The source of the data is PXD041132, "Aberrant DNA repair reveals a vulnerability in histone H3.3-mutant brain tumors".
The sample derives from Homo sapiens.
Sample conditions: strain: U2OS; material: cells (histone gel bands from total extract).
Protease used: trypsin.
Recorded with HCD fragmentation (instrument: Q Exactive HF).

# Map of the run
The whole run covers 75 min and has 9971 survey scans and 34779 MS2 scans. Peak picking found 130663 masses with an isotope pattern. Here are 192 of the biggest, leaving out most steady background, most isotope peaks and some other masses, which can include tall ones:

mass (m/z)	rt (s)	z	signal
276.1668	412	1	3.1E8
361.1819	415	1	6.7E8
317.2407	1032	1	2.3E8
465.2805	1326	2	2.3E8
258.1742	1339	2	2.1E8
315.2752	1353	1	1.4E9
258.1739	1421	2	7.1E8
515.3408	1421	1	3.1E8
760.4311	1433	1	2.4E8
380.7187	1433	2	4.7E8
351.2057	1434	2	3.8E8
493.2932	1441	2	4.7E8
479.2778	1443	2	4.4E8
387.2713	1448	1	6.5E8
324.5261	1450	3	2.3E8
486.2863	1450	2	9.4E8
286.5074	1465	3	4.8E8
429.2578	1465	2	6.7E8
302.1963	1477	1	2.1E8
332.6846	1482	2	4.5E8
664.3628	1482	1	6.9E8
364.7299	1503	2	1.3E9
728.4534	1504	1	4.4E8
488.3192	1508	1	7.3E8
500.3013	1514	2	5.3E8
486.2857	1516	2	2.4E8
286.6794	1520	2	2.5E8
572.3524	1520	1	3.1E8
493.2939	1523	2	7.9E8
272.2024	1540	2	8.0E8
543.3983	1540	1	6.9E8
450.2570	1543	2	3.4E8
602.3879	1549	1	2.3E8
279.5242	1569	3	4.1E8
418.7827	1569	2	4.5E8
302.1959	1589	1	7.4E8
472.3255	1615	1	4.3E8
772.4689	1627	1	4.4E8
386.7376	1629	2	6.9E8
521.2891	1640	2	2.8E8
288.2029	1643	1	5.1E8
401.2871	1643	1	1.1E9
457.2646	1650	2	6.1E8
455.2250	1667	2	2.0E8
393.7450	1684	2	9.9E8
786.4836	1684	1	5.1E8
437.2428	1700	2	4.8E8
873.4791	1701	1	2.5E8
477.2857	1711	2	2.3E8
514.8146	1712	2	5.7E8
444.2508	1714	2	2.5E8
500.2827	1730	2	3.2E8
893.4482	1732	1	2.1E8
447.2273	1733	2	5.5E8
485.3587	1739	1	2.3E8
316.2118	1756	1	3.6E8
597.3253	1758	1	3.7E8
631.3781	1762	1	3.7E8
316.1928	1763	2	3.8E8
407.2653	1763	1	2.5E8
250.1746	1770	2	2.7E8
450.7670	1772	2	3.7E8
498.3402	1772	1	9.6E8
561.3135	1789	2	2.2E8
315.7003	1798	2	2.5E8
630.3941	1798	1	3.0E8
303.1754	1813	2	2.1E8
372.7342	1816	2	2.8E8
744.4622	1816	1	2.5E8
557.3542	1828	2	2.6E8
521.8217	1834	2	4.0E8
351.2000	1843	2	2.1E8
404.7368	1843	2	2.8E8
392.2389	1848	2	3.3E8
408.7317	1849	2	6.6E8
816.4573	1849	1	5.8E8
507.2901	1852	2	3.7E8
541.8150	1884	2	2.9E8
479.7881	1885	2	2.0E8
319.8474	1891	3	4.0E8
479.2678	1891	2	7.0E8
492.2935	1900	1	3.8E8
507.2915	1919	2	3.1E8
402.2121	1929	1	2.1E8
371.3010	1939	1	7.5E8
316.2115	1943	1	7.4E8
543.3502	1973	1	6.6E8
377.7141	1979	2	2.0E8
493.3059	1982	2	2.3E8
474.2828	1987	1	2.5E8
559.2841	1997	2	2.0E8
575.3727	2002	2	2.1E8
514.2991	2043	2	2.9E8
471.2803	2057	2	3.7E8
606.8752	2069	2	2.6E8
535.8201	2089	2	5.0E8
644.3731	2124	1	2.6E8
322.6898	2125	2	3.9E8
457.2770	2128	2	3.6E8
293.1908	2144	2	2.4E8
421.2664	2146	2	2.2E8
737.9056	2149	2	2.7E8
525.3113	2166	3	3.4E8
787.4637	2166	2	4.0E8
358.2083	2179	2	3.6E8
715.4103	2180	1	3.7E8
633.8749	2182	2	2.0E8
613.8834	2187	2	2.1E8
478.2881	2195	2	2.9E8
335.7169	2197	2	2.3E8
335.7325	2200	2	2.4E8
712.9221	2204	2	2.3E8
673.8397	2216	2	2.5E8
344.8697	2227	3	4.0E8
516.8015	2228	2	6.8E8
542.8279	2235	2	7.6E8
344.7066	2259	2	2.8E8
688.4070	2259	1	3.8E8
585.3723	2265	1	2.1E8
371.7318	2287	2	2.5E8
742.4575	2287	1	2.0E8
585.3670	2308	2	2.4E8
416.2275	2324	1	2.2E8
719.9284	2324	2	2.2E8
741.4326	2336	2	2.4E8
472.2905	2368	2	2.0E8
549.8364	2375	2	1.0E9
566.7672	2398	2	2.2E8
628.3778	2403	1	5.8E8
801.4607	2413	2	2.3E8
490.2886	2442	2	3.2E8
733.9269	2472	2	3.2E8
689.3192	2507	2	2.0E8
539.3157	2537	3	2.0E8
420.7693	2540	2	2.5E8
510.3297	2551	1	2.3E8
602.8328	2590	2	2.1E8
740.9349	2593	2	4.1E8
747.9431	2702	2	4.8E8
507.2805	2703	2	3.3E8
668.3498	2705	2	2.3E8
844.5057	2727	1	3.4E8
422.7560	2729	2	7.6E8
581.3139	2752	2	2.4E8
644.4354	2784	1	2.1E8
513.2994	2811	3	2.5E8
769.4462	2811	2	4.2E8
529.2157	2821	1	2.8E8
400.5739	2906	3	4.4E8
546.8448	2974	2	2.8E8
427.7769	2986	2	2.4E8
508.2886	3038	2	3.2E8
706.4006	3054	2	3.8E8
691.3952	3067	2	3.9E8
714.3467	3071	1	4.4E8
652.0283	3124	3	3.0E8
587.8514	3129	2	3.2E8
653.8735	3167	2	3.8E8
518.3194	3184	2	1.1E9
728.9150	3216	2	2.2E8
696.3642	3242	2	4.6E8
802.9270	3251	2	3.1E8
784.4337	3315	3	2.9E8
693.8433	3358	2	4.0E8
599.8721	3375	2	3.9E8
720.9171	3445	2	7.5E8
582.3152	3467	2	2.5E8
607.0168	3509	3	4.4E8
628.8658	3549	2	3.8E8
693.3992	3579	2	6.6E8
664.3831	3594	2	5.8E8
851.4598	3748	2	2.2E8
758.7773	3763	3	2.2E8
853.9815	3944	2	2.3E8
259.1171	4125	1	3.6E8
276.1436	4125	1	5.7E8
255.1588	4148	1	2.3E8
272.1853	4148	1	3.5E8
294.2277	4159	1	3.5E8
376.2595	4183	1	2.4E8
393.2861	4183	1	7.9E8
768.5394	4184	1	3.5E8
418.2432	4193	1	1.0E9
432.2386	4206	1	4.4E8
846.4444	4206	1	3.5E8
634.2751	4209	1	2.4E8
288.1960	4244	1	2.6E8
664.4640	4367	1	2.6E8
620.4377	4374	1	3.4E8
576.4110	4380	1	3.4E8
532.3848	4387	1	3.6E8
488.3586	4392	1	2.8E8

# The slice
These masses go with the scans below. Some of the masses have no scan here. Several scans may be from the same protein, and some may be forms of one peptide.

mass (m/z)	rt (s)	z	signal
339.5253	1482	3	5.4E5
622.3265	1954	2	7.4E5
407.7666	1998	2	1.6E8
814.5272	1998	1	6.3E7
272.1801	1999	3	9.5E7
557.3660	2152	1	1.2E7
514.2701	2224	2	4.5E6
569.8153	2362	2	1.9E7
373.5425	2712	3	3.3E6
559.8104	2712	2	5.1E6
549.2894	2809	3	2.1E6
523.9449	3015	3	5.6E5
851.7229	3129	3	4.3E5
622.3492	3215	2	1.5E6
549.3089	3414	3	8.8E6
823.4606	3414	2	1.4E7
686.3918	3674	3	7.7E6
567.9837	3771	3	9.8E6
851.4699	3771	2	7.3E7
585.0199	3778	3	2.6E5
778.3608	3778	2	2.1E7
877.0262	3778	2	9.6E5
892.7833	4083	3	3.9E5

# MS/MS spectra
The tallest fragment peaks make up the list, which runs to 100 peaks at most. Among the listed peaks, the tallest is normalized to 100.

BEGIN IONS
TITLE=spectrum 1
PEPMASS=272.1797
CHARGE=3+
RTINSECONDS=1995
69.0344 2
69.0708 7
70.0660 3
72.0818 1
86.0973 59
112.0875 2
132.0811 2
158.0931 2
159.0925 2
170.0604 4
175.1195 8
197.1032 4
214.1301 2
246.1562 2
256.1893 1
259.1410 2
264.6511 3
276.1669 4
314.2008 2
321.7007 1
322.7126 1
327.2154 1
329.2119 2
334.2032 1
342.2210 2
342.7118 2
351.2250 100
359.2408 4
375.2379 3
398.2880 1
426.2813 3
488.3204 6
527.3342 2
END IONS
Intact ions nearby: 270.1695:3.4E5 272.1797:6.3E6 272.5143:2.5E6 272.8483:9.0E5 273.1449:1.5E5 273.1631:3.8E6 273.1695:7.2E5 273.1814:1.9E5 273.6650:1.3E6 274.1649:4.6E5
Ions assigned:
351.2250,y6^2
86.0973,Imm-L/I
175.1195,y1
488.3204,y4
276.1669,y2
426.2813,int(GRLV)
375.2379,y3
342.2210,y6-H2O^2
158.0931,y1-NH3
112.0875,Imm-R-NH3
314.2008,y5-NH3^2
342.7118,y6-NH3^2
259.1410,y2-NH3
214.1301,int(GR)
322.7126,y5^2
72.0818,Imm-V
327.2154,b3
Match: IGRLVTR (prob. 95%) or LGRLVTR (prob. 5%)
The I/L forms fit the peaks equally well.
From: Glyceraldehyde-3-phosphate dehydrogenase (GAPDH, P04406) (or a close relative)

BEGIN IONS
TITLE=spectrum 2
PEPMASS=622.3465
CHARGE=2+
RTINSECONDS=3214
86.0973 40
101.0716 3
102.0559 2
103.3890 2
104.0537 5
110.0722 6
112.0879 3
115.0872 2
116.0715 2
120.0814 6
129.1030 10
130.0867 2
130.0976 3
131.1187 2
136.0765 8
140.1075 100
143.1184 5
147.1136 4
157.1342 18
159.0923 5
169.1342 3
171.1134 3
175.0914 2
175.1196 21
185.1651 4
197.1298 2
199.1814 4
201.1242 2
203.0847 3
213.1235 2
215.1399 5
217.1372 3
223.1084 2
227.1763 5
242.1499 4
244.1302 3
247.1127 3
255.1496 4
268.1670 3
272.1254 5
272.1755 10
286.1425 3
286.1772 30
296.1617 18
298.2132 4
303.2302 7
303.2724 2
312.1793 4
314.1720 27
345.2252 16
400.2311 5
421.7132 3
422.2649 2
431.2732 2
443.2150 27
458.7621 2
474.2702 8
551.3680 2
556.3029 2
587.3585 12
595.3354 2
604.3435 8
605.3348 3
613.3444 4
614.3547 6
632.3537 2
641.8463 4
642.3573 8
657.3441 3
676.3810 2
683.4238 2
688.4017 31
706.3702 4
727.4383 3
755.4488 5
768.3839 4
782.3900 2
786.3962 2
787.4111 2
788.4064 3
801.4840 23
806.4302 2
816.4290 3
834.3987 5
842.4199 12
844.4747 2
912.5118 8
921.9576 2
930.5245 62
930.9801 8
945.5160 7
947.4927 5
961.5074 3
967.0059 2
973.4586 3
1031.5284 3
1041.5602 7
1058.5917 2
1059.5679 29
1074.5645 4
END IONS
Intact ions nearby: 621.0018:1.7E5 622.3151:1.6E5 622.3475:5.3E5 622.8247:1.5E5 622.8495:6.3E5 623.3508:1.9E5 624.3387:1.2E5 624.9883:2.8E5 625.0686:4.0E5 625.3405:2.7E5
Ions assigned:
930.5245,y8
86.0973,Imm-L/I
688.4017,y6
286.1772,a2
1059.5679,y9
443.2150,b3
314.1720,b2
801.4840,y7
175.1196,y1
157.1342,a1
296.1617,b2-H2O
345.2252,y3
587.3585,y5
912.5118,y8-H2O
474.2702,y4
1041.5602,y9-H2O
215.1399,int(LT)
143.1184,int(GI-CO)
613.3444,parent-H2O^2
171.1134,int(GI)
657.3441,b5
112.0879,Imm-R-NH3
556.3029,b4
197.1298,int(LT-H2O)
102.0559,Imm-E
Match: K[Propionyl]EELTLEGIR (prob. 90%)
From: Eukaryotic initiation factor 4A-I (EIF4A1, P60842)

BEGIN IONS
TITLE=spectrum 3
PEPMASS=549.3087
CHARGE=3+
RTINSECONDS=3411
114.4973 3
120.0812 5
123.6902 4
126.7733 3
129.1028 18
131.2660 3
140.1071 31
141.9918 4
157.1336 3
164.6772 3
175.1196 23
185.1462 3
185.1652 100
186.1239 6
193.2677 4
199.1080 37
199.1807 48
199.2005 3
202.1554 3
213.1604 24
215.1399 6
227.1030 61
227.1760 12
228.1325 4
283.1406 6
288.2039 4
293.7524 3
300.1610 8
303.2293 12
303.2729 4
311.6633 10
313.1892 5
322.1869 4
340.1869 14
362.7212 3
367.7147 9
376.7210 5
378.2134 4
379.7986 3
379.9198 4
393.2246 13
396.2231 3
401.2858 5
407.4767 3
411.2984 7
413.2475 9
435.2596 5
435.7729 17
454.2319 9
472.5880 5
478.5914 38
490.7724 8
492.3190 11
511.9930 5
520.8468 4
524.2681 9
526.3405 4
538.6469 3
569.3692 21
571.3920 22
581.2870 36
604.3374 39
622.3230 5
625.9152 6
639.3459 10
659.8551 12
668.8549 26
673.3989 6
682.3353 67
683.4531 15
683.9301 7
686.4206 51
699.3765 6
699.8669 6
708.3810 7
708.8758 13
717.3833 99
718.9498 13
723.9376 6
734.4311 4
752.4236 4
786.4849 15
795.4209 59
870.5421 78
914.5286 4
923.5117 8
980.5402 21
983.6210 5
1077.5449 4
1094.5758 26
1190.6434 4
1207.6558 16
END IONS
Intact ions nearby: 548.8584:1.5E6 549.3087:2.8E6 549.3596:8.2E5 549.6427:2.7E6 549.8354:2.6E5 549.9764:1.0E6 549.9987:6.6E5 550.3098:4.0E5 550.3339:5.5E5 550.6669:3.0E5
Ions assigned:
185.1652,a2
717.3833,y13^2
682.3353,y6
227.1030,int(PE)
795.4209,y7
604.3374,y11^2
478.5914,y13^3
199.1080,int(PE-CO)
581.2870,y5
1094.5758,y10
668.8549,y12^2
213.1604,b2
175.1196,y1
980.5402,y9
1207.6558,y11
340.1869,int(IPE)
708.8758,y13-NH3^2
393.2246,y3
659.8551,y12-H2O^2
639.3459,int(PELNGK)
524.2681,y4
454.2319,int(PELN)
923.5117,y8
490.7724,y9^2
708.3810,y13-H2O^2
186.1239,int(GK)
215.1399,int(LT)
120.0812,Imm-F
1077.5449,y10-NH3
1190.6434,y11-NH3
322.1869,y2
228.1325,int(LN)
Match: VIPELNGKLTGMAFR (prob. 99%)
From: Glyceraldehyde-3-phosphate dehydrogenase (GAPDH, P04406)

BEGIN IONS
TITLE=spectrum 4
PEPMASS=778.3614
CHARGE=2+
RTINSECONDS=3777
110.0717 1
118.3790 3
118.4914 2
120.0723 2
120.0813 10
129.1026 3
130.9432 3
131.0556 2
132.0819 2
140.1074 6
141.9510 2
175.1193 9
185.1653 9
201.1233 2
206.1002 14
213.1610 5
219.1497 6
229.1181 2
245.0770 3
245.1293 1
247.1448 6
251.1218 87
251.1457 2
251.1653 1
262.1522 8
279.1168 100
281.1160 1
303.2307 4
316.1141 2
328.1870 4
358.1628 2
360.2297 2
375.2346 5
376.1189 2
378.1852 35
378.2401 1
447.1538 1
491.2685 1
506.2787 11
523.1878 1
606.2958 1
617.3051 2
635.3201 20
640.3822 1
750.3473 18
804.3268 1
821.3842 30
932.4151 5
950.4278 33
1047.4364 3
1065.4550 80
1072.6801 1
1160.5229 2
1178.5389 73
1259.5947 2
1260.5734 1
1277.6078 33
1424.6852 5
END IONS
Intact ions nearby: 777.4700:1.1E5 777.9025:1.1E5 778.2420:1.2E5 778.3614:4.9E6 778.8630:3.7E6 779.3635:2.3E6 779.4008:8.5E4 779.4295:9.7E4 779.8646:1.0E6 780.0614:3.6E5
Ions assigned:
279.1168,b2
251.1218,a2
1065.4550,y9
1178.5389,y10
378.1852,b3
950.4278,y8
1277.6078,y11
821.3842,y7
635.3201,y5
750.3473,y6
506.2787,y4
120.0813,Imm-F
185.1653,int(VL-CO)
175.1193,y1
262.1522,y2
219.1497,int(FV-CO)
247.1448,int(FV)
213.1610,int(VL)
1424.6852,y12
932.4151,y8-H2O
375.2346,y3
328.1870,int(VLD)
245.0770,int(DE)
1047.4364,y9-H2O
229.1181,int(LD)
360.2297,int(FVL)
1160.5229,y10-H2O
316.1141,int(DEA)
358.1628,int(LDE)
617.3051,y5-H2O
1259.5947,y11-H2O
376.1189,int(DEM)
201.1233,int(LS)
606.2958,b5
491.2685,b4
447.1538,int(ADEM)
1260.5734,y11-NH3
Match: MFVLDEADEMLSR (prob. 99%)
From: Eukaryotic initiation factor 4A-I (EIF4A1, P60842) (or a close relative)

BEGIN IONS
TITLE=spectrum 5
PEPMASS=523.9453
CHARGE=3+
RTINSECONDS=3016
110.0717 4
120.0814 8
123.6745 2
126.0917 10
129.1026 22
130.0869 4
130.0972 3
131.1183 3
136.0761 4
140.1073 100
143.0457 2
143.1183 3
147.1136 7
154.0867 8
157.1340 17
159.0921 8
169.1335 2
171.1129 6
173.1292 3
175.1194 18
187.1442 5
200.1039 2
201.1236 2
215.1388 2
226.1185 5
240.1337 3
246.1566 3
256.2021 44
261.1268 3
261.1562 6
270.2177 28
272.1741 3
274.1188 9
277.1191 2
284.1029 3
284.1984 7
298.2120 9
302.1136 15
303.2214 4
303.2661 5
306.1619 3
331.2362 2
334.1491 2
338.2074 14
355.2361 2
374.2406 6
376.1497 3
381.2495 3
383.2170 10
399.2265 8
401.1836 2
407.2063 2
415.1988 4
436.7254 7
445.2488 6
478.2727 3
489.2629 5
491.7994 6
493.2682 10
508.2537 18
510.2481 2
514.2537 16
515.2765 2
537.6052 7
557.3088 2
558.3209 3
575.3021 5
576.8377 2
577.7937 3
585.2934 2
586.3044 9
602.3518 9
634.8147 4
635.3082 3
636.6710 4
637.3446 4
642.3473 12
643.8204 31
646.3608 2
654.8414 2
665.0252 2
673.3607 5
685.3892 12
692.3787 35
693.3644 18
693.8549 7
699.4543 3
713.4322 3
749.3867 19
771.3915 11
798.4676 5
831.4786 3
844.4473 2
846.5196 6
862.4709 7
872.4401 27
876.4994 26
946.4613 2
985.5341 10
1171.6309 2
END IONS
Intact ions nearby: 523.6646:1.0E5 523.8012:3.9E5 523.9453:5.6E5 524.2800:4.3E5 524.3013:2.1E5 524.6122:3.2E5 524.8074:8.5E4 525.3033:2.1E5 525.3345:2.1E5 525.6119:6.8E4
Ions assigned:
256.2021,a2
643.8204,y10^2
872.4401,y7
693.3644,y11^2
175.1194,y1
157.1340,a1
514.2537,y4
642.3473,y5
771.3915,y6
493.2682,y8^2
985.5341,y8
383.2170,y3
586.3044,y9^2
159.0921,Imm-W
399.2265,b3
284.1984,b2
436.7254,y7^2
110.0717,Imm-H
634.8147,y10-H2O^2
415.1988,int(DWL)
577.7937,y9-NH3^2
246.1566,y2
635.3082,y10-NH3^2
585.2934,b4
401.1836,int(VDW)
557.3088,a4
Match: K[Propionyl]VDWLTEKMHAR (prob. 90%)
From: Eukaryotic initiation factor 4A-I (EIF4A1, P60842) (or a close relative)

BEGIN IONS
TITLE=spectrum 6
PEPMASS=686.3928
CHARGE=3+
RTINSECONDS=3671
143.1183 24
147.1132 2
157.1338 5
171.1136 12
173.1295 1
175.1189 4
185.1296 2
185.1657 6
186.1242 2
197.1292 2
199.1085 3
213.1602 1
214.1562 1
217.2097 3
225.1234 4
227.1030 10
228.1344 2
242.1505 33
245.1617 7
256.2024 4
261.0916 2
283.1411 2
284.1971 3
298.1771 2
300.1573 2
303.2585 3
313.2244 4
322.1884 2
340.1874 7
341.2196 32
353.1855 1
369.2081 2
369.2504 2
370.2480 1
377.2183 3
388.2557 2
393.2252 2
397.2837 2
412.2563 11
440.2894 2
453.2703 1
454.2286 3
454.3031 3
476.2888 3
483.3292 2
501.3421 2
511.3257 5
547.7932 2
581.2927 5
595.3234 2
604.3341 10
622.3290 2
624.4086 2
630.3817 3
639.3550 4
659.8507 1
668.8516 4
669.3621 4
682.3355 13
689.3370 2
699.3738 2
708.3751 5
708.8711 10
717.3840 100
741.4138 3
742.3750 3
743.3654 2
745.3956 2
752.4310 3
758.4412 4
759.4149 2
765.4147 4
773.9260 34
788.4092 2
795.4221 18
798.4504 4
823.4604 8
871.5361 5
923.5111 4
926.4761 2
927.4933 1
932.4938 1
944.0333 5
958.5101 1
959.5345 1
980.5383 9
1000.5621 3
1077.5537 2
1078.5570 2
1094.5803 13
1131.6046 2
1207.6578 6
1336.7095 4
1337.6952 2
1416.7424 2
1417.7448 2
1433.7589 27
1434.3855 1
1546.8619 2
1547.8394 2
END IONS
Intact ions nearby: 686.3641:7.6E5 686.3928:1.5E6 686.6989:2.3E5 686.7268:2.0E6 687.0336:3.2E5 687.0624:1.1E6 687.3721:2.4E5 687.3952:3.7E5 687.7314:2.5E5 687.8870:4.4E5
Compared with scan 3, the neutral mass is about 411.25 Da heavier. Shared peaks include scan 3's y7, y8, y9, y10, y11, y11^2, y12^2 and y13^2. Moved by the same mass: scan 3's b2 to 624.4086 (b6 here).
Ions assigned:
717.3840,y13^2
773.9260,y14^2
242.1505,int(GK[Propionyl])
341.2196,int(VGK[Propionyl])
1433.7589,y13
143.1183,a2
795.4221,y7
682.3355,y6
1094.5803,y10
171.1136,b2
412.2563,b4
227.1030,int(PE)
708.8711,y13-NH3^2
604.3341,y11^2
980.5383,y9
823.4604,y15^2
340.1874,int(IPE)
1207.6578,y11
185.1657,int(VI-CO)
581.2927,y5
511.3257,b5
708.3751,y13-H2O^2
944.0333,y17^2
765.4147,y14-NH3^2
1336.7095,y12
256.2024,int(K[Propionyl]V-CO)
175.1189,y1
668.8516,y12^2
923.5111,y8
454.3031,int(GK[Propionyl]VI)
199.1085,int(PE-CO)
284.1971,int(K[Propionyl]V)
454.2286,int(PELN)
393.2252,y3
397.2837,int(K[Propionyl]VI)
186.1242,int(GK)
624.4086,b6
228.1344,b3
1078.5570,y10-NH3+i
1417.7448,y13-NH3+i
1077.5537,y10-NH3
440.2894,int(VGK[Propionyl]V)
483.3292,a5
1416.7424,y13-NH3
322.1884,y2
547.7932,y10^2
213.1602,int(VI)
214.1562,int(GK[Propionyl]-CO)
659.8507,y12-H2O^2
453.2703,int(IPEL)
Match: AVGK[Propionyl]VIPELNGKLTGMAFR (prob. 90%)
From: Glyceraldehyde-3-phosphate dehydrogenase (GAPDH, P04406)

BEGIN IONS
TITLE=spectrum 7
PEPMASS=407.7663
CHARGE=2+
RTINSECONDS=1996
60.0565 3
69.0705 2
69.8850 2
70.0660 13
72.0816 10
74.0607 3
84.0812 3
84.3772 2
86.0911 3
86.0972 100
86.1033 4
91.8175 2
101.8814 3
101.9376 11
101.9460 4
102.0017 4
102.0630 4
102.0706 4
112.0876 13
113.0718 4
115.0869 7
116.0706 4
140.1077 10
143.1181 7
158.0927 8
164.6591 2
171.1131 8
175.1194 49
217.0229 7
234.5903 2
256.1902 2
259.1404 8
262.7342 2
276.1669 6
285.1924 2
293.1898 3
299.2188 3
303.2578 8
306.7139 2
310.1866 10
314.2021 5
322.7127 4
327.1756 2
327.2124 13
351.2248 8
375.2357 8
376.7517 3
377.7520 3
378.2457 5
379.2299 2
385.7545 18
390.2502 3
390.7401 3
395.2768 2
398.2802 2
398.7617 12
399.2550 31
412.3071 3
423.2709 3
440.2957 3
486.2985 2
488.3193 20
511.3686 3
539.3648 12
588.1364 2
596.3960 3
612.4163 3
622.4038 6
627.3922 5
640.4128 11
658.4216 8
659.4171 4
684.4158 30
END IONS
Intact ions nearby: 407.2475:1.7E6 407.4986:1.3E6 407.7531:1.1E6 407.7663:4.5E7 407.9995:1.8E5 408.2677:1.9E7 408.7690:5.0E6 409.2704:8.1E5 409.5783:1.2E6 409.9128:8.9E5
Same neutral mass as scan 1, at another charge and at about the same time. The peaks in common include that scan's b3, y1, y2, y3, y4, y5^2 and y6^2.
Ions assigned:
86.0972,Imm-L/I
175.1194,y1
399.2550,parent-NH3^2
684.4158,y6-NH3
488.3193,y4
112.0876,Imm-R-NH3
327.2124,b3
398.7617,parent-H2O^2
539.3648,b5
640.4128,b6
72.0816,Imm-V
310.1866,b3-NH3
158.0927,y1-NH3
375.2357,y3
351.2248,y6^2
259.1404,y2-NH3
171.1131,b2
143.1181,a2
276.1669,y2
622.4038,b6-H2O
627.3922,y5-NH3
314.2021,y5-NH3^2
322.7127,y5^2
423.2709,b4-NH3
74.0607,Imm-T
612.4163,a6
511.3686,a5
299.2188,a3
440.2957,b4
Match: IGRLVTR (prob. 90%) or LGRLVTR (prob. 5%)
The I/L forms fit the peaks equally well.
From: Glyceraldehyde-3-phosphate dehydrogenase (GAPDH, P04406) (or a close relative)

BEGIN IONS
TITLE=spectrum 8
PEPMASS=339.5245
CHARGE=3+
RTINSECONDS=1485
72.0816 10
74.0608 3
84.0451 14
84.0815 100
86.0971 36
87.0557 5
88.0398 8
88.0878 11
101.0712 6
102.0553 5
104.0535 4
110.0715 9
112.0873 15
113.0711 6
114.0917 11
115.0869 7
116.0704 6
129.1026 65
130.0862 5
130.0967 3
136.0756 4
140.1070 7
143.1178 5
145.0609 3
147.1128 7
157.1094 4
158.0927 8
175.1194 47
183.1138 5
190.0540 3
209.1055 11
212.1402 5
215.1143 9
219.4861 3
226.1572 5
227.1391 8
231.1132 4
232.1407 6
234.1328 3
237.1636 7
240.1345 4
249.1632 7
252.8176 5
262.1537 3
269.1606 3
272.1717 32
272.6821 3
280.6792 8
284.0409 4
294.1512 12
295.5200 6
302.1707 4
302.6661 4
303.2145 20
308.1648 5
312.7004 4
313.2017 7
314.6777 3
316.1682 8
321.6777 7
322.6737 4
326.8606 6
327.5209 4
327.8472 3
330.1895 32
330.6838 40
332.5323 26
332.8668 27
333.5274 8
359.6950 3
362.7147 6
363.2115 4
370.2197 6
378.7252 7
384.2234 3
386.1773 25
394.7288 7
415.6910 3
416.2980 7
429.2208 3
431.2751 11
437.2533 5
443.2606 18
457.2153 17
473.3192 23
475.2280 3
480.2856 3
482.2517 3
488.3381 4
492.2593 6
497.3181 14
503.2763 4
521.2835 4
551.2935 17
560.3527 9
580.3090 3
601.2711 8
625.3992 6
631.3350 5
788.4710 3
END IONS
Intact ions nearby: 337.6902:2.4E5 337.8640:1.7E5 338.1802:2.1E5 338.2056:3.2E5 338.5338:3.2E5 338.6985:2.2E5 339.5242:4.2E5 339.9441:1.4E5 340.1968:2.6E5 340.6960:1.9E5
Ions assigned:
84.0815,Imm-K-NH3
175.1194,y1
86.0971,Imm-L/I
386.1773,b4
473.3192,y4
303.2145,y2
457.2153,b5
112.0873,Imm-R-NH3
560.3527,y5
280.6792,y5^2
601.2711,b7
88.0398,Imm-D
158.0927,y1-NH3
237.1636,y4^2
416.2980,y3
157.1094,y1-H2O
429.2208,a5
Match: GRGDASGLKR (prob. 99%)
From: Mitochondrial import receptor subunit TOM70 (TOMM70, O94826)

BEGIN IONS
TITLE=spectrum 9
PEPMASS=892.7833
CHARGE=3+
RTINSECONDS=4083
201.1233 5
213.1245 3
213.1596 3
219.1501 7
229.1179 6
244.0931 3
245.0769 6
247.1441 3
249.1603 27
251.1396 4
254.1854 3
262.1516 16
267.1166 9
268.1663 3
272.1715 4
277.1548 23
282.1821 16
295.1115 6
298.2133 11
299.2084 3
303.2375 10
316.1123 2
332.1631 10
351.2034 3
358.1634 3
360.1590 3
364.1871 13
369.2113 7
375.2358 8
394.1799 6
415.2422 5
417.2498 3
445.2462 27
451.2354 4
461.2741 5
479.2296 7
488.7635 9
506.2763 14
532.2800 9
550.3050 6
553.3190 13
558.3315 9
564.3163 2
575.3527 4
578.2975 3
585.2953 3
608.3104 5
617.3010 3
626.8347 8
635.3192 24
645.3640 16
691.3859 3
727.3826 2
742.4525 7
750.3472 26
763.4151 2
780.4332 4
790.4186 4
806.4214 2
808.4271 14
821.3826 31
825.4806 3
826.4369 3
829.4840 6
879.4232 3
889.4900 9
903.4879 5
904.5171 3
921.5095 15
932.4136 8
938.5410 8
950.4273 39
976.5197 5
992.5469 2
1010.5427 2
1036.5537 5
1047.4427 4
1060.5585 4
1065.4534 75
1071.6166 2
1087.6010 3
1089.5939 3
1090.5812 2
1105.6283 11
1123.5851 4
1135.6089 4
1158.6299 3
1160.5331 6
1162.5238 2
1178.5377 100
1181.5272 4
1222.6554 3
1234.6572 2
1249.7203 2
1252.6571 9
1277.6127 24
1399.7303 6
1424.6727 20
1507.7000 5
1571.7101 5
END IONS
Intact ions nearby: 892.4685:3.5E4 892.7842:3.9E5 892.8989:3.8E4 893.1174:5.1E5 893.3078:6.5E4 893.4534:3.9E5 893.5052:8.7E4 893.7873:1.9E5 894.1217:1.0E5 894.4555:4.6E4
Relative to scan 4, this peptide measures about 1120.62 Da heavier. Recurring here: scan 4's y5, y6, y7, y8, y9, y10, y11 and y12. Shifted by that mass: that scan's b2 to 1399.7303 (b10 here).
Ions assigned:
1178.5377,y10
1065.4534,y9
950.4273,y8
821.3826,y7
249.1603,a2
445.2462,int(PK[Propionyl]Y)
750.3472,y6
635.3192,y5
1277.6127,y11
277.1548,b2
1424.6727,y12
645.3640,b5
282.1821,int(PK[Propionyl])
262.1516,y2
921.5095,b7
808.4271,b6
506.2763,y4
364.1871,b3
553.3190,b8^2
298.2133,int(IK[Propionyl])
1105.6283,b8
332.1631,int(K[Propionyl]M[Oxidation])
1252.6571,b9
889.4900,int(PK[Propionyl]YIK[Propionyl]M[Oxidation])
267.1166,int(M[Oxidation]F-CO)
532.2800,int(SPK[Propionyl]Y)
558.3315,int(PK[Propionyl]YI)
626.8347,b9^2
375.2358,y3
932.4136,y8-H2O
479.2296,int(K[Propionyl]M[Oxidation]F)
742.4525,int(PK[Propionyl]YIK[Propionyl])
219.1501,int(FV-CO)
369.2113,int(SPK[Propionyl])
295.1115,int(M[Oxidation]F)
1160.5331,y10-H2O
245.0769,int(DE)
229.1179,int(LD)
394.1799,int(M[Oxidation]FV)
1399.7303,b10
608.3104,int(YIK[Propionyl]M[Oxidation])
461.2741,int(K[Propionyl]YI)
1571.7101,y13
201.1233,int(LS)
780.4332,a6
790.4186,b6-H2O
1047.4427,y9-H2O
254.1854,int(PK[Propionyl]-CO)
247.1441,int(FV)
351.2034,int(SPK[Propionyl]-H2O)
358.1634,int(LDE)
578.2975,int(K[Propionyl]M[Oxidation]FV)
213.1596,int(VL)
316.1123,int(DEA)
1234.6572,b9-H2O
Match: YLSPK[Propionyl]YIK[Propionyl]M[Oxidation]FVLDEADEMLSR (prob. 90%)
From: Eukaryotic initiation factor 4A-I (EIF4A1, P60842)

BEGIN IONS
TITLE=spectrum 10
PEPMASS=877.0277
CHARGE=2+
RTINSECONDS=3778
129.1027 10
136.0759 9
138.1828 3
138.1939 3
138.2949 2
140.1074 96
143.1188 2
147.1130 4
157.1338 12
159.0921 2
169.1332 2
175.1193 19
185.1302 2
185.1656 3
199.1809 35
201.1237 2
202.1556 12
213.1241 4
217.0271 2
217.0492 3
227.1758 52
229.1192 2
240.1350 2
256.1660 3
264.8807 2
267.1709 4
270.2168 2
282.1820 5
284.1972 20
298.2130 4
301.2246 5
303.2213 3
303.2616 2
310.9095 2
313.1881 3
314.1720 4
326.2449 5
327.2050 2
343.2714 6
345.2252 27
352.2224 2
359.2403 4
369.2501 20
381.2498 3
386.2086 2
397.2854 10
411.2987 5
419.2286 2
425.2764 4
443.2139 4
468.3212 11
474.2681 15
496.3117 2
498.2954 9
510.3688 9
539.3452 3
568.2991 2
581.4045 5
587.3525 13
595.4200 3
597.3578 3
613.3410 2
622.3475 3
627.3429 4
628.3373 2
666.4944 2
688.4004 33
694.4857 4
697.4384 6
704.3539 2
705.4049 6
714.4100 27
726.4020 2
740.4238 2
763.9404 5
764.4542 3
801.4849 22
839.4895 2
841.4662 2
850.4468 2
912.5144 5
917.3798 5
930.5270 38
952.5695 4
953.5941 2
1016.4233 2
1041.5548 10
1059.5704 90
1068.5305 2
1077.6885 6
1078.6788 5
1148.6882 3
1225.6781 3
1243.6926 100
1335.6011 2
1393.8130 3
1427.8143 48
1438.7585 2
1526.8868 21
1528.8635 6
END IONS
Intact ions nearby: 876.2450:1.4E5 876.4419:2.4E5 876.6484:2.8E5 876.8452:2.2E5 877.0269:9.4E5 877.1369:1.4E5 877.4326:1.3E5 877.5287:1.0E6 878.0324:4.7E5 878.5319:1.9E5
Against scan 2, this peptide measures about 509.36 Da heavier. The peaks in common include scan 2's y1, y3, y4, y5, y6, y7, y8 and y9. Moved by the same mass: that scan's b3 to 952.5695 (b7 here).
Ions assigned:
1243.6926,y10
1059.5704,y9
227.1758,b2
1427.8143,y11
930.5270,y8
199.1809,a2
688.4004,y6
345.2252,y3
714.4100,y11^2
801.4849,y7
1526.8868,y12
284.1972,int(VK[Propionyl])
369.2501,int(K[Propionyl]K[Propionyl])
175.1193,y1
474.2681,y4
587.3525,y5
468.3212,int(VK[Propionyl]K[Propionyl])
1041.5548,y9-H2O
498.2954,int(K[Propionyl]K[Propionyl]E)
510.3688,b4
705.4049,y11-H2O^2
912.5144,y8-H2O
581.4045,int(LVK[Propionyl]K[Propionyl])
763.9404,y12^2
326.2449,b3
952.5695,b7
314.1720,int(K[Propionyl]E)
443.2139,int(K[Propionyl]EE)
694.4857,b5
1225.6781,y10-H2O
597.3578,int(VK[Propionyl]K[Propionyl]E)
622.3475,y10^2
1148.6882,b9-H2O
613.3410,y10-H2O^2
666.4944,a5
Match: ILVK[Propionyl]K[Propionyl]EELTLEGIR (prob. 90%)
From: Eukaryotic initiation factor 4A-I (EIF4A1, P60842)

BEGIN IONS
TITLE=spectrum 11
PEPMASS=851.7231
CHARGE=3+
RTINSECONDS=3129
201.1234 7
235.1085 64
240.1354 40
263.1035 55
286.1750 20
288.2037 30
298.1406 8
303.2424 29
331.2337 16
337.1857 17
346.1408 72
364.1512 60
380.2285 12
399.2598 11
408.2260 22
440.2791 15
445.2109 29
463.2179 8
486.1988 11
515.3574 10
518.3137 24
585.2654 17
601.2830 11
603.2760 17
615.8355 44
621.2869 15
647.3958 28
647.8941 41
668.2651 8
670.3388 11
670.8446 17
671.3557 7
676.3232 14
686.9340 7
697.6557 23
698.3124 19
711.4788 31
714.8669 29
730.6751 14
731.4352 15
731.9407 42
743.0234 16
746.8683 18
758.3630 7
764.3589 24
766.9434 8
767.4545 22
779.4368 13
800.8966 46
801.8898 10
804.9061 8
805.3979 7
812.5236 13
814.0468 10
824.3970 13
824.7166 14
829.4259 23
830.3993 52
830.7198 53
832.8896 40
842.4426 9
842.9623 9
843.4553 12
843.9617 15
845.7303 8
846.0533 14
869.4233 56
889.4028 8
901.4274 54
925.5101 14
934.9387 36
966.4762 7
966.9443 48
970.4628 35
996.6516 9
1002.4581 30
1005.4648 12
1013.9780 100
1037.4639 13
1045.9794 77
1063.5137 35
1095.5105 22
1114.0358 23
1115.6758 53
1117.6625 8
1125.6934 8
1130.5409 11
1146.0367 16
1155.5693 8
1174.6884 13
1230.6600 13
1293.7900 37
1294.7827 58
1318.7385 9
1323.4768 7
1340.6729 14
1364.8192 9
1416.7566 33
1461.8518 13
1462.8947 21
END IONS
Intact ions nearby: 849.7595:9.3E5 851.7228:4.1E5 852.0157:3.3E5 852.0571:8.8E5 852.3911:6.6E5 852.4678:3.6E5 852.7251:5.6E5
Ions assigned:
1013.9780,y17-CH4SO^2
1045.9794,y17^2
346.1408,b3-H2O
235.1085,a2
364.1512,b3
869.4233,y14-CH4SO^2
263.1035,b2
901.4274,y14^2
966.9443,y15^2
800.8966,y13-CH4SO^2
615.8355,y9^2
832.8896,y13^2
934.9387,y15-CH4SO^2
970.4628,y16-CH4SO^2
1063.5137,y18-CH4SO^2
1002.4581,y16^2
445.2109,b4-H2O
714.8669,y11-CH4SO^2
518.3137,y4
764.3589,y19^3
1114.0358,y19-CH4SO^2
1095.5105,y18^2
746.8683,y11^2
603.2760,b6-H2O
1146.0367,y19^2
621.2869,b6
846.0533,parent-NH3^3
730.6751,y18^3
1037.4639,y17-NH3^2
1230.6600,y9
889.4028,b8
845.7303,parent-H2O^3
463.2179,b4
Match: DFTVSAMHGDM[Oxidation]DQK[Propionyl]ERDVIMR (prob. 85%) or anything else (prob. 15%)
From: Eukaryotic initiation factor 4A-I (EIF4A1, P60842)

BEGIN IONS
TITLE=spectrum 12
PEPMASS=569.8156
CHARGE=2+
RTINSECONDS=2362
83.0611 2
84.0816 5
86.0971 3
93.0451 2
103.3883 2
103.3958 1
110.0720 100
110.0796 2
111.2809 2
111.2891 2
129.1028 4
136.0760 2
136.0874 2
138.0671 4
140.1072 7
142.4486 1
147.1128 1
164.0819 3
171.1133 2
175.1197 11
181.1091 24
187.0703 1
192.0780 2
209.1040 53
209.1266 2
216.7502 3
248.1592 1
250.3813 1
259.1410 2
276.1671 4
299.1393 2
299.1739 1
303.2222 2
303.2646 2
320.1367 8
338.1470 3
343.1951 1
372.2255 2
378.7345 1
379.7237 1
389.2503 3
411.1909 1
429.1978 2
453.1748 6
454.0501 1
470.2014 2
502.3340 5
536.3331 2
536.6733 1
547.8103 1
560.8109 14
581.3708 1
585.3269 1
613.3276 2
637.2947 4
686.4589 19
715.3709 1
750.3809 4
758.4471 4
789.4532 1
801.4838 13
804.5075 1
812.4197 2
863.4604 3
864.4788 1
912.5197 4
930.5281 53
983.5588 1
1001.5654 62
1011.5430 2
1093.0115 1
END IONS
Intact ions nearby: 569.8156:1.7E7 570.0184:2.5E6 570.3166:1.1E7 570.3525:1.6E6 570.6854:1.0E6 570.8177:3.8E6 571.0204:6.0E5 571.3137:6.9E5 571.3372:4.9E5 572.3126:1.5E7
Ions assigned:
110.0720,Imm-H
930.5281,y7
209.1040,b2
181.1091,a2
560.8109,parent-H2O^2
801.4838,y6
320.1367,b3-H2O
84.0816,Imm-K-NH3
129.1028,y1-H2O
750.3809,b6
912.5197,y7-H2O
389.2503,y3
338.1470,b3
86.0971,Imm-L/I
372.2255,y3-NH3
147.1128,y1
Match: AHEK[Propionyl]LDNKK (prob. 75%) or HAEK[Propionyl]LDNKK (prob. 10%) or anything else (prob. 15%)
The peaks leave doubt about the order of one residue pair.
From: Mitochondrial import receptor subunit TOM70 (TOMM70, O94826), if the peptide is right

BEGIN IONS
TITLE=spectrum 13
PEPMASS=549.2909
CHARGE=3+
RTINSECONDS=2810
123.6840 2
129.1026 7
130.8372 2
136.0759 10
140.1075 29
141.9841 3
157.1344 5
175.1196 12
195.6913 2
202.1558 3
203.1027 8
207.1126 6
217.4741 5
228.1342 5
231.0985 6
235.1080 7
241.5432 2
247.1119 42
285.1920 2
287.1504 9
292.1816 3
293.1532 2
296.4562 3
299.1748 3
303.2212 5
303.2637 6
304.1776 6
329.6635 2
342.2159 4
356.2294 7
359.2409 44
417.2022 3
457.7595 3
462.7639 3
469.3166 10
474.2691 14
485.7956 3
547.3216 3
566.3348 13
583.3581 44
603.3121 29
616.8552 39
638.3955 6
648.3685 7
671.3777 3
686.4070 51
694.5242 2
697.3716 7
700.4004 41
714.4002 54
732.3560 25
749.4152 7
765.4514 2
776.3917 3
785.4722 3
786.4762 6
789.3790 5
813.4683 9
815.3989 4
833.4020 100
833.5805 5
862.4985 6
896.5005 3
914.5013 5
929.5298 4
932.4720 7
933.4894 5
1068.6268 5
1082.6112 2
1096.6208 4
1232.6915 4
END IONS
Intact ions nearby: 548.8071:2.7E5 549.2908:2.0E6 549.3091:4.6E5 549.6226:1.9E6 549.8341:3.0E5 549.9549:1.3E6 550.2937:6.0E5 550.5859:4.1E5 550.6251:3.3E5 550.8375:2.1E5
Ions assigned:
833.4020,y6
714.4002,b7
686.4070,a7
583.3581,b6
359.2409,y2
603.3121,y4
732.3560,y5
474.2691,y3
566.3348,b6-NH3
175.1196,y1
469.3166,b5
813.4683,b8
203.1027,int(TE-CO)
697.3716,b7-NH3
356.2294,b4
932.4720,y7
231.0985,int(TE)
228.1342,int(IN)
342.2159,y2-NH3
815.3989,y6-H2O
417.2022,y6^2
457.7595,b9^2
785.4722,a8
896.5005,b9-H2O
299.1748,int(AIN)
292.1816,b6^2
293.1532,y4-H2O^2
285.1920,b3
Match: KGVAINMVTEEDK[Propionyl]R (prob. 90%)
From: Eukaryotic initiation factor 4A-I (EIF4A1, P60842)

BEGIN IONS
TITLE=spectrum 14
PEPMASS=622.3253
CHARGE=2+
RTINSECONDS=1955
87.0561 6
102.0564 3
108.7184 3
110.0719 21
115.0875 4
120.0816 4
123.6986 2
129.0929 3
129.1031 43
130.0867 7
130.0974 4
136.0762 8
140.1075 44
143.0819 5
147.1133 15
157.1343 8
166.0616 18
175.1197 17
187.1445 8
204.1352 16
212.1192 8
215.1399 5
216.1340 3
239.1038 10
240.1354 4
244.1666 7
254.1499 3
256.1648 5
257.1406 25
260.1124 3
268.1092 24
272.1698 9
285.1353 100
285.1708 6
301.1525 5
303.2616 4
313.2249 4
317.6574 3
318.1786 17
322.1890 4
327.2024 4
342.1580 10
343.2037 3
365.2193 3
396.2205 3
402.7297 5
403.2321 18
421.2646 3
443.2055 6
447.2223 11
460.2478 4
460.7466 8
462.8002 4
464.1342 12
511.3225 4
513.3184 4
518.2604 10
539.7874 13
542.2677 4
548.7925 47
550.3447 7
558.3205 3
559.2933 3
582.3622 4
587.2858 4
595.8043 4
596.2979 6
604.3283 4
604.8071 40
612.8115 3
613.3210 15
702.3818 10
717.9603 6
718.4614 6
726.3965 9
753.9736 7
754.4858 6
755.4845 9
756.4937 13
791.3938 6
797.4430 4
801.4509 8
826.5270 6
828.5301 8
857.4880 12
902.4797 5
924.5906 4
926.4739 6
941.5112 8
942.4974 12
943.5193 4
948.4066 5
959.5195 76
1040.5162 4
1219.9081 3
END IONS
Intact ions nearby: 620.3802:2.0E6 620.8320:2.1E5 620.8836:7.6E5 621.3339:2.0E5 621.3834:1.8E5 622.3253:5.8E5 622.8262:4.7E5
Ions assigned:
285.1353,b2
959.5195,y9
548.7925,y10^2
129.1031,y1-H2O
257.1406,a2
110.0719,Imm-H
318.1786,y3
204.1352,y2
147.1133,y1
613.3210,parent-H2O^2
539.7874,y10-H2O^2
942.4974,y9-NH3
447.2223,y4
342.1580,b3
702.3818,y6
518.2604,y5
726.3965,b6
941.5112,y9-H2O
801.4509,y7
130.0867,y1-NH3
926.4739,b8
443.2055,b4
87.0561,Imm-N
256.1648,int(K[Propionyl]A)
301.1525,y3-NH3
120.0816,Imm-F
1040.5162,b9
102.0564,Imm-E
Match: FHGTVK[Propionyl]AENGK (prob. 90%)
From: Glyceraldehyde-3-phosphate dehydrogenase (GAPDH, P04406)

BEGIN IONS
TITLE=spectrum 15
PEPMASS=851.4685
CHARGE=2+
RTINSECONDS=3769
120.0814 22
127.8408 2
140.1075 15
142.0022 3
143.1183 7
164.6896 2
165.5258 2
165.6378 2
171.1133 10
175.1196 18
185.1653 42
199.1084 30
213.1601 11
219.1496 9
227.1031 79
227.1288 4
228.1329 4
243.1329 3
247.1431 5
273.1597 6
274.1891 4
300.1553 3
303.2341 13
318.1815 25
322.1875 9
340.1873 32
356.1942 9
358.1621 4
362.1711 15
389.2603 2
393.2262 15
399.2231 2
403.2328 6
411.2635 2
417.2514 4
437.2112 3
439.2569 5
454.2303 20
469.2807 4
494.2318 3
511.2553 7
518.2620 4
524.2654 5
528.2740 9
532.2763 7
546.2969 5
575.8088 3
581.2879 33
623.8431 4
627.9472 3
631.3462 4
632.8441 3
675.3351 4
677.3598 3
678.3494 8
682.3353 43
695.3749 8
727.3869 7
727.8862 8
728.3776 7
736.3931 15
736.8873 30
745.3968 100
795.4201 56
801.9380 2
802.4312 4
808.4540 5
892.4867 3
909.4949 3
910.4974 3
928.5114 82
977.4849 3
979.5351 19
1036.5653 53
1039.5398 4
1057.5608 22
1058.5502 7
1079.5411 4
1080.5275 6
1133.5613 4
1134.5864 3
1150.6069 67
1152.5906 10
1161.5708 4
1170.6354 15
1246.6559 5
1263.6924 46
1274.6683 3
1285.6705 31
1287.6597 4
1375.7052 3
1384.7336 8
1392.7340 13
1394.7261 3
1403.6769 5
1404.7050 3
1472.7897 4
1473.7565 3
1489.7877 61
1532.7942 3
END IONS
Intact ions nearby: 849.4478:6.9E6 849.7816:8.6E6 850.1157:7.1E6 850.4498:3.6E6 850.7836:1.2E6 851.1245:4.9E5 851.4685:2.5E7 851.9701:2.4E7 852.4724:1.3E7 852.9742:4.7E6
Against scan 3, the neutral mass is about 56.02 Da heavier. Recurring here: that scan's b2, y1, y2, y3, y4, y5, y6 and y7. Shifted by that mass, divided by the ion's charge: that scan's y8 to 979.5351, y9 to 1036.5653, y10 to 1150.6069, y11 to 1263.6924, y13^2 to 745.3968.
Ions assigned:
745.3968,y13^2
227.1031,int(PE)
1150.6069,y10
1489.7877,y13
795.4201,y7
1036.5653,y9
1263.6924,y11
682.3353,y6
185.1653,a2
581.2879,y5
340.1873,int(IPE)
199.1084,int(PE-CO)
736.8873,y13-NH3^2
120.0814,Imm-F
454.2303,int(PELN)
979.5351,y8
175.1196,y1
393.2262,y3
736.3931,y13-H2O^2
1392.7340,y12
213.1601,b2
356.1942,int(NGK[Propionyl])
322.1875,y2
695.3749,int(PELNGK[Propionyl])
511.2553,int(PELNG)
1246.6559,y11-NH3
524.2654,y4
439.2569,b4
228.1329,int(LN)
469.2807,int(LNGK[Propionyl])
1375.7052,y12-NH3
575.8088,y10^2
243.1329,int(EL)
801.9380,y14^2
411.2635,a4
Match: VIPELNGK[Propionyl]LTGMAFR (prob. 90%)
From: Glyceraldehyde-3-phosphate dehydrogenase (GAPDH, P04406)

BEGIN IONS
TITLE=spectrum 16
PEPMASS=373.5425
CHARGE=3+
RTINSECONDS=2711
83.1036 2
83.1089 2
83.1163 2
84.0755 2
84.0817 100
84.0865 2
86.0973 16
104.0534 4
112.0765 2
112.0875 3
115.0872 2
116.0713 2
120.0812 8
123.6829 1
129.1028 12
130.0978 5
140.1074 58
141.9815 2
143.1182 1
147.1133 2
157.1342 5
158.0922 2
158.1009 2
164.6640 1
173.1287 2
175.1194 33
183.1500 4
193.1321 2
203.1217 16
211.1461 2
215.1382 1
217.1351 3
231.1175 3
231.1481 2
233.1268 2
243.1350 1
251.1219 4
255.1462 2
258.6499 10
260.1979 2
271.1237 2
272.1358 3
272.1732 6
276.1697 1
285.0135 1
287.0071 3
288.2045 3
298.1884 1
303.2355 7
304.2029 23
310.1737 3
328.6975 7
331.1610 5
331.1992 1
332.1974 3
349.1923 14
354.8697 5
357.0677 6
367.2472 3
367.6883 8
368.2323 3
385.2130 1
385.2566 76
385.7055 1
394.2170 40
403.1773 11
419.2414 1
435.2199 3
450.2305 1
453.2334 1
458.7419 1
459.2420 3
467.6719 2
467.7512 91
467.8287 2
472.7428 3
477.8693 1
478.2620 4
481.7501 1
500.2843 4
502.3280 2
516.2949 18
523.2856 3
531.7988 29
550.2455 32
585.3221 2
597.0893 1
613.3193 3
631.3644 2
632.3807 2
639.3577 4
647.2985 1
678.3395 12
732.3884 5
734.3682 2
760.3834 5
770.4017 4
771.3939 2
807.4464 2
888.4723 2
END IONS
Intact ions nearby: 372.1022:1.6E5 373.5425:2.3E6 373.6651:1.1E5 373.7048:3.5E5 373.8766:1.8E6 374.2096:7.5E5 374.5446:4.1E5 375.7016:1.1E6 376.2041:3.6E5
Ions assigned:
467.7512,y7^2
385.2566,y3
394.2170,y6^2
175.1194,y1
550.2455,int(FMRD)
304.2029,a2
86.0973,Imm-L/I
403.1773,int(MRD)
120.0812,Imm-F
367.6883,b5^2
328.6975,y5^2
157.1342,a1
639.3577,y5-NH3
104.0534,Imm-M
500.2843,y4
770.4017,y6-NH3
183.1500,int(PI-CO)
112.0875,Imm-R-NH3
435.2199,int(FMR)
368.2323,y3-NH3
310.1737,b4^2
332.1974,b2
288.2045,y2
459.2420,y7-NH3^2
272.1358,int(RD)
367.2472,y3-H2O
193.1321,y3^2
734.3682,b5
158.0922,y1-NH3
211.1461,int(PI)
385.2130,y6-H2O^2
385.7055,y6-NH3^2
458.7419,y7-H2O^2
Match: K[Propionyl]FMRDPIR (prob. 85%) or anything else (prob. 15%)
From: Eukaryotic initiation factor 4A-I (EIF4A1, P60842) (or a close relative)

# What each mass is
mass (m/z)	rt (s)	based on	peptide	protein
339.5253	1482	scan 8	GRGDASGLKR	TOMM70
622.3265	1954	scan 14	FHGTVK[Propionyl]AENGK	GAPDH
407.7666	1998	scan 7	IGRLVTR	GAPDH (or a close relative)
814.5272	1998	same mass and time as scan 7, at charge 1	IGRLVTR	GAPDH (or a close relative)
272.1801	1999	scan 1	IGRLVTR	GAPDH (or a close relative)
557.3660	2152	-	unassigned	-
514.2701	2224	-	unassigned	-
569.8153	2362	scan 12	AHEK[Propionyl]LDNKK (uncertain)	TOMM70, if the peptide is right
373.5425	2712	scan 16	K[Propionyl]FMRDPIR	EIF4A1 (or a close relative)
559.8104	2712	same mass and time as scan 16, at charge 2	K[Propionyl]FMRDPIR	EIF4A1 (or a close relative)
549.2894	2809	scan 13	KGVAINMVTEEDK[Propionyl]R	EIF4A1
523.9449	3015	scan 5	K[Propionyl]VDWLTEKMHAR	EIF4A1 (or a close relative)
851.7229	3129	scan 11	DFTVSAMHGDM[Oxidation]DQK[Propionyl]ERDVIMR	EIF4A1
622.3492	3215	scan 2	K[Propionyl]EELTLEGIR	EIF4A1
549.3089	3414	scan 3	VIPELNGKLTGMAFR	GAPDH
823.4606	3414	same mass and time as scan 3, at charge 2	VIPELNGKLTGMAFR	GAPDH
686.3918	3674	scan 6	AVGK[Propionyl]VIPELNGKLTGMAFR	GAPDH
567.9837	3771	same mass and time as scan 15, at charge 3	VIPELNGK[Propionyl]LTGMAFR	GAPDH
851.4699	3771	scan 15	VIPELNGK[Propionyl]LTGMAFR	GAPDH
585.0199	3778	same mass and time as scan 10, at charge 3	ILVK[Propionyl]K[Propionyl]EELTLEGIR	EIF4A1
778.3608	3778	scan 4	MFVLDEADEMLSR	EIF4A1 (or a close relative)
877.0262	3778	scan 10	ILVK[Propionyl]K[Propionyl]EELTLEGIR	EIF4A1
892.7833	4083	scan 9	YLSPK[Propionyl]YIK[Propionyl]M[Oxidation]FVLDEADEMLSR	EIF4A1

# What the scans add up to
- Scans 1, 3, 6, 7, 14 and 15: 4 peptides of Glyceraldehyde-3-phosphate dehydrogenase (GAPDH, P04406). These scans cover residues 14-20, 56-66 and 216-234 of its 335 residues. 1 of the peptides could also come from a close relative.
- Scans 2, 4, 5, 9, 10, 11, 13 and 16: 8 peptides of Eukaryotic initiation factor 4A-I (EIF4A1, P60842). These scans cover residues 170-190, 226-247, 284-316 and 369-382 of its 406 residues. 3 of the peptides could also come from a close relative.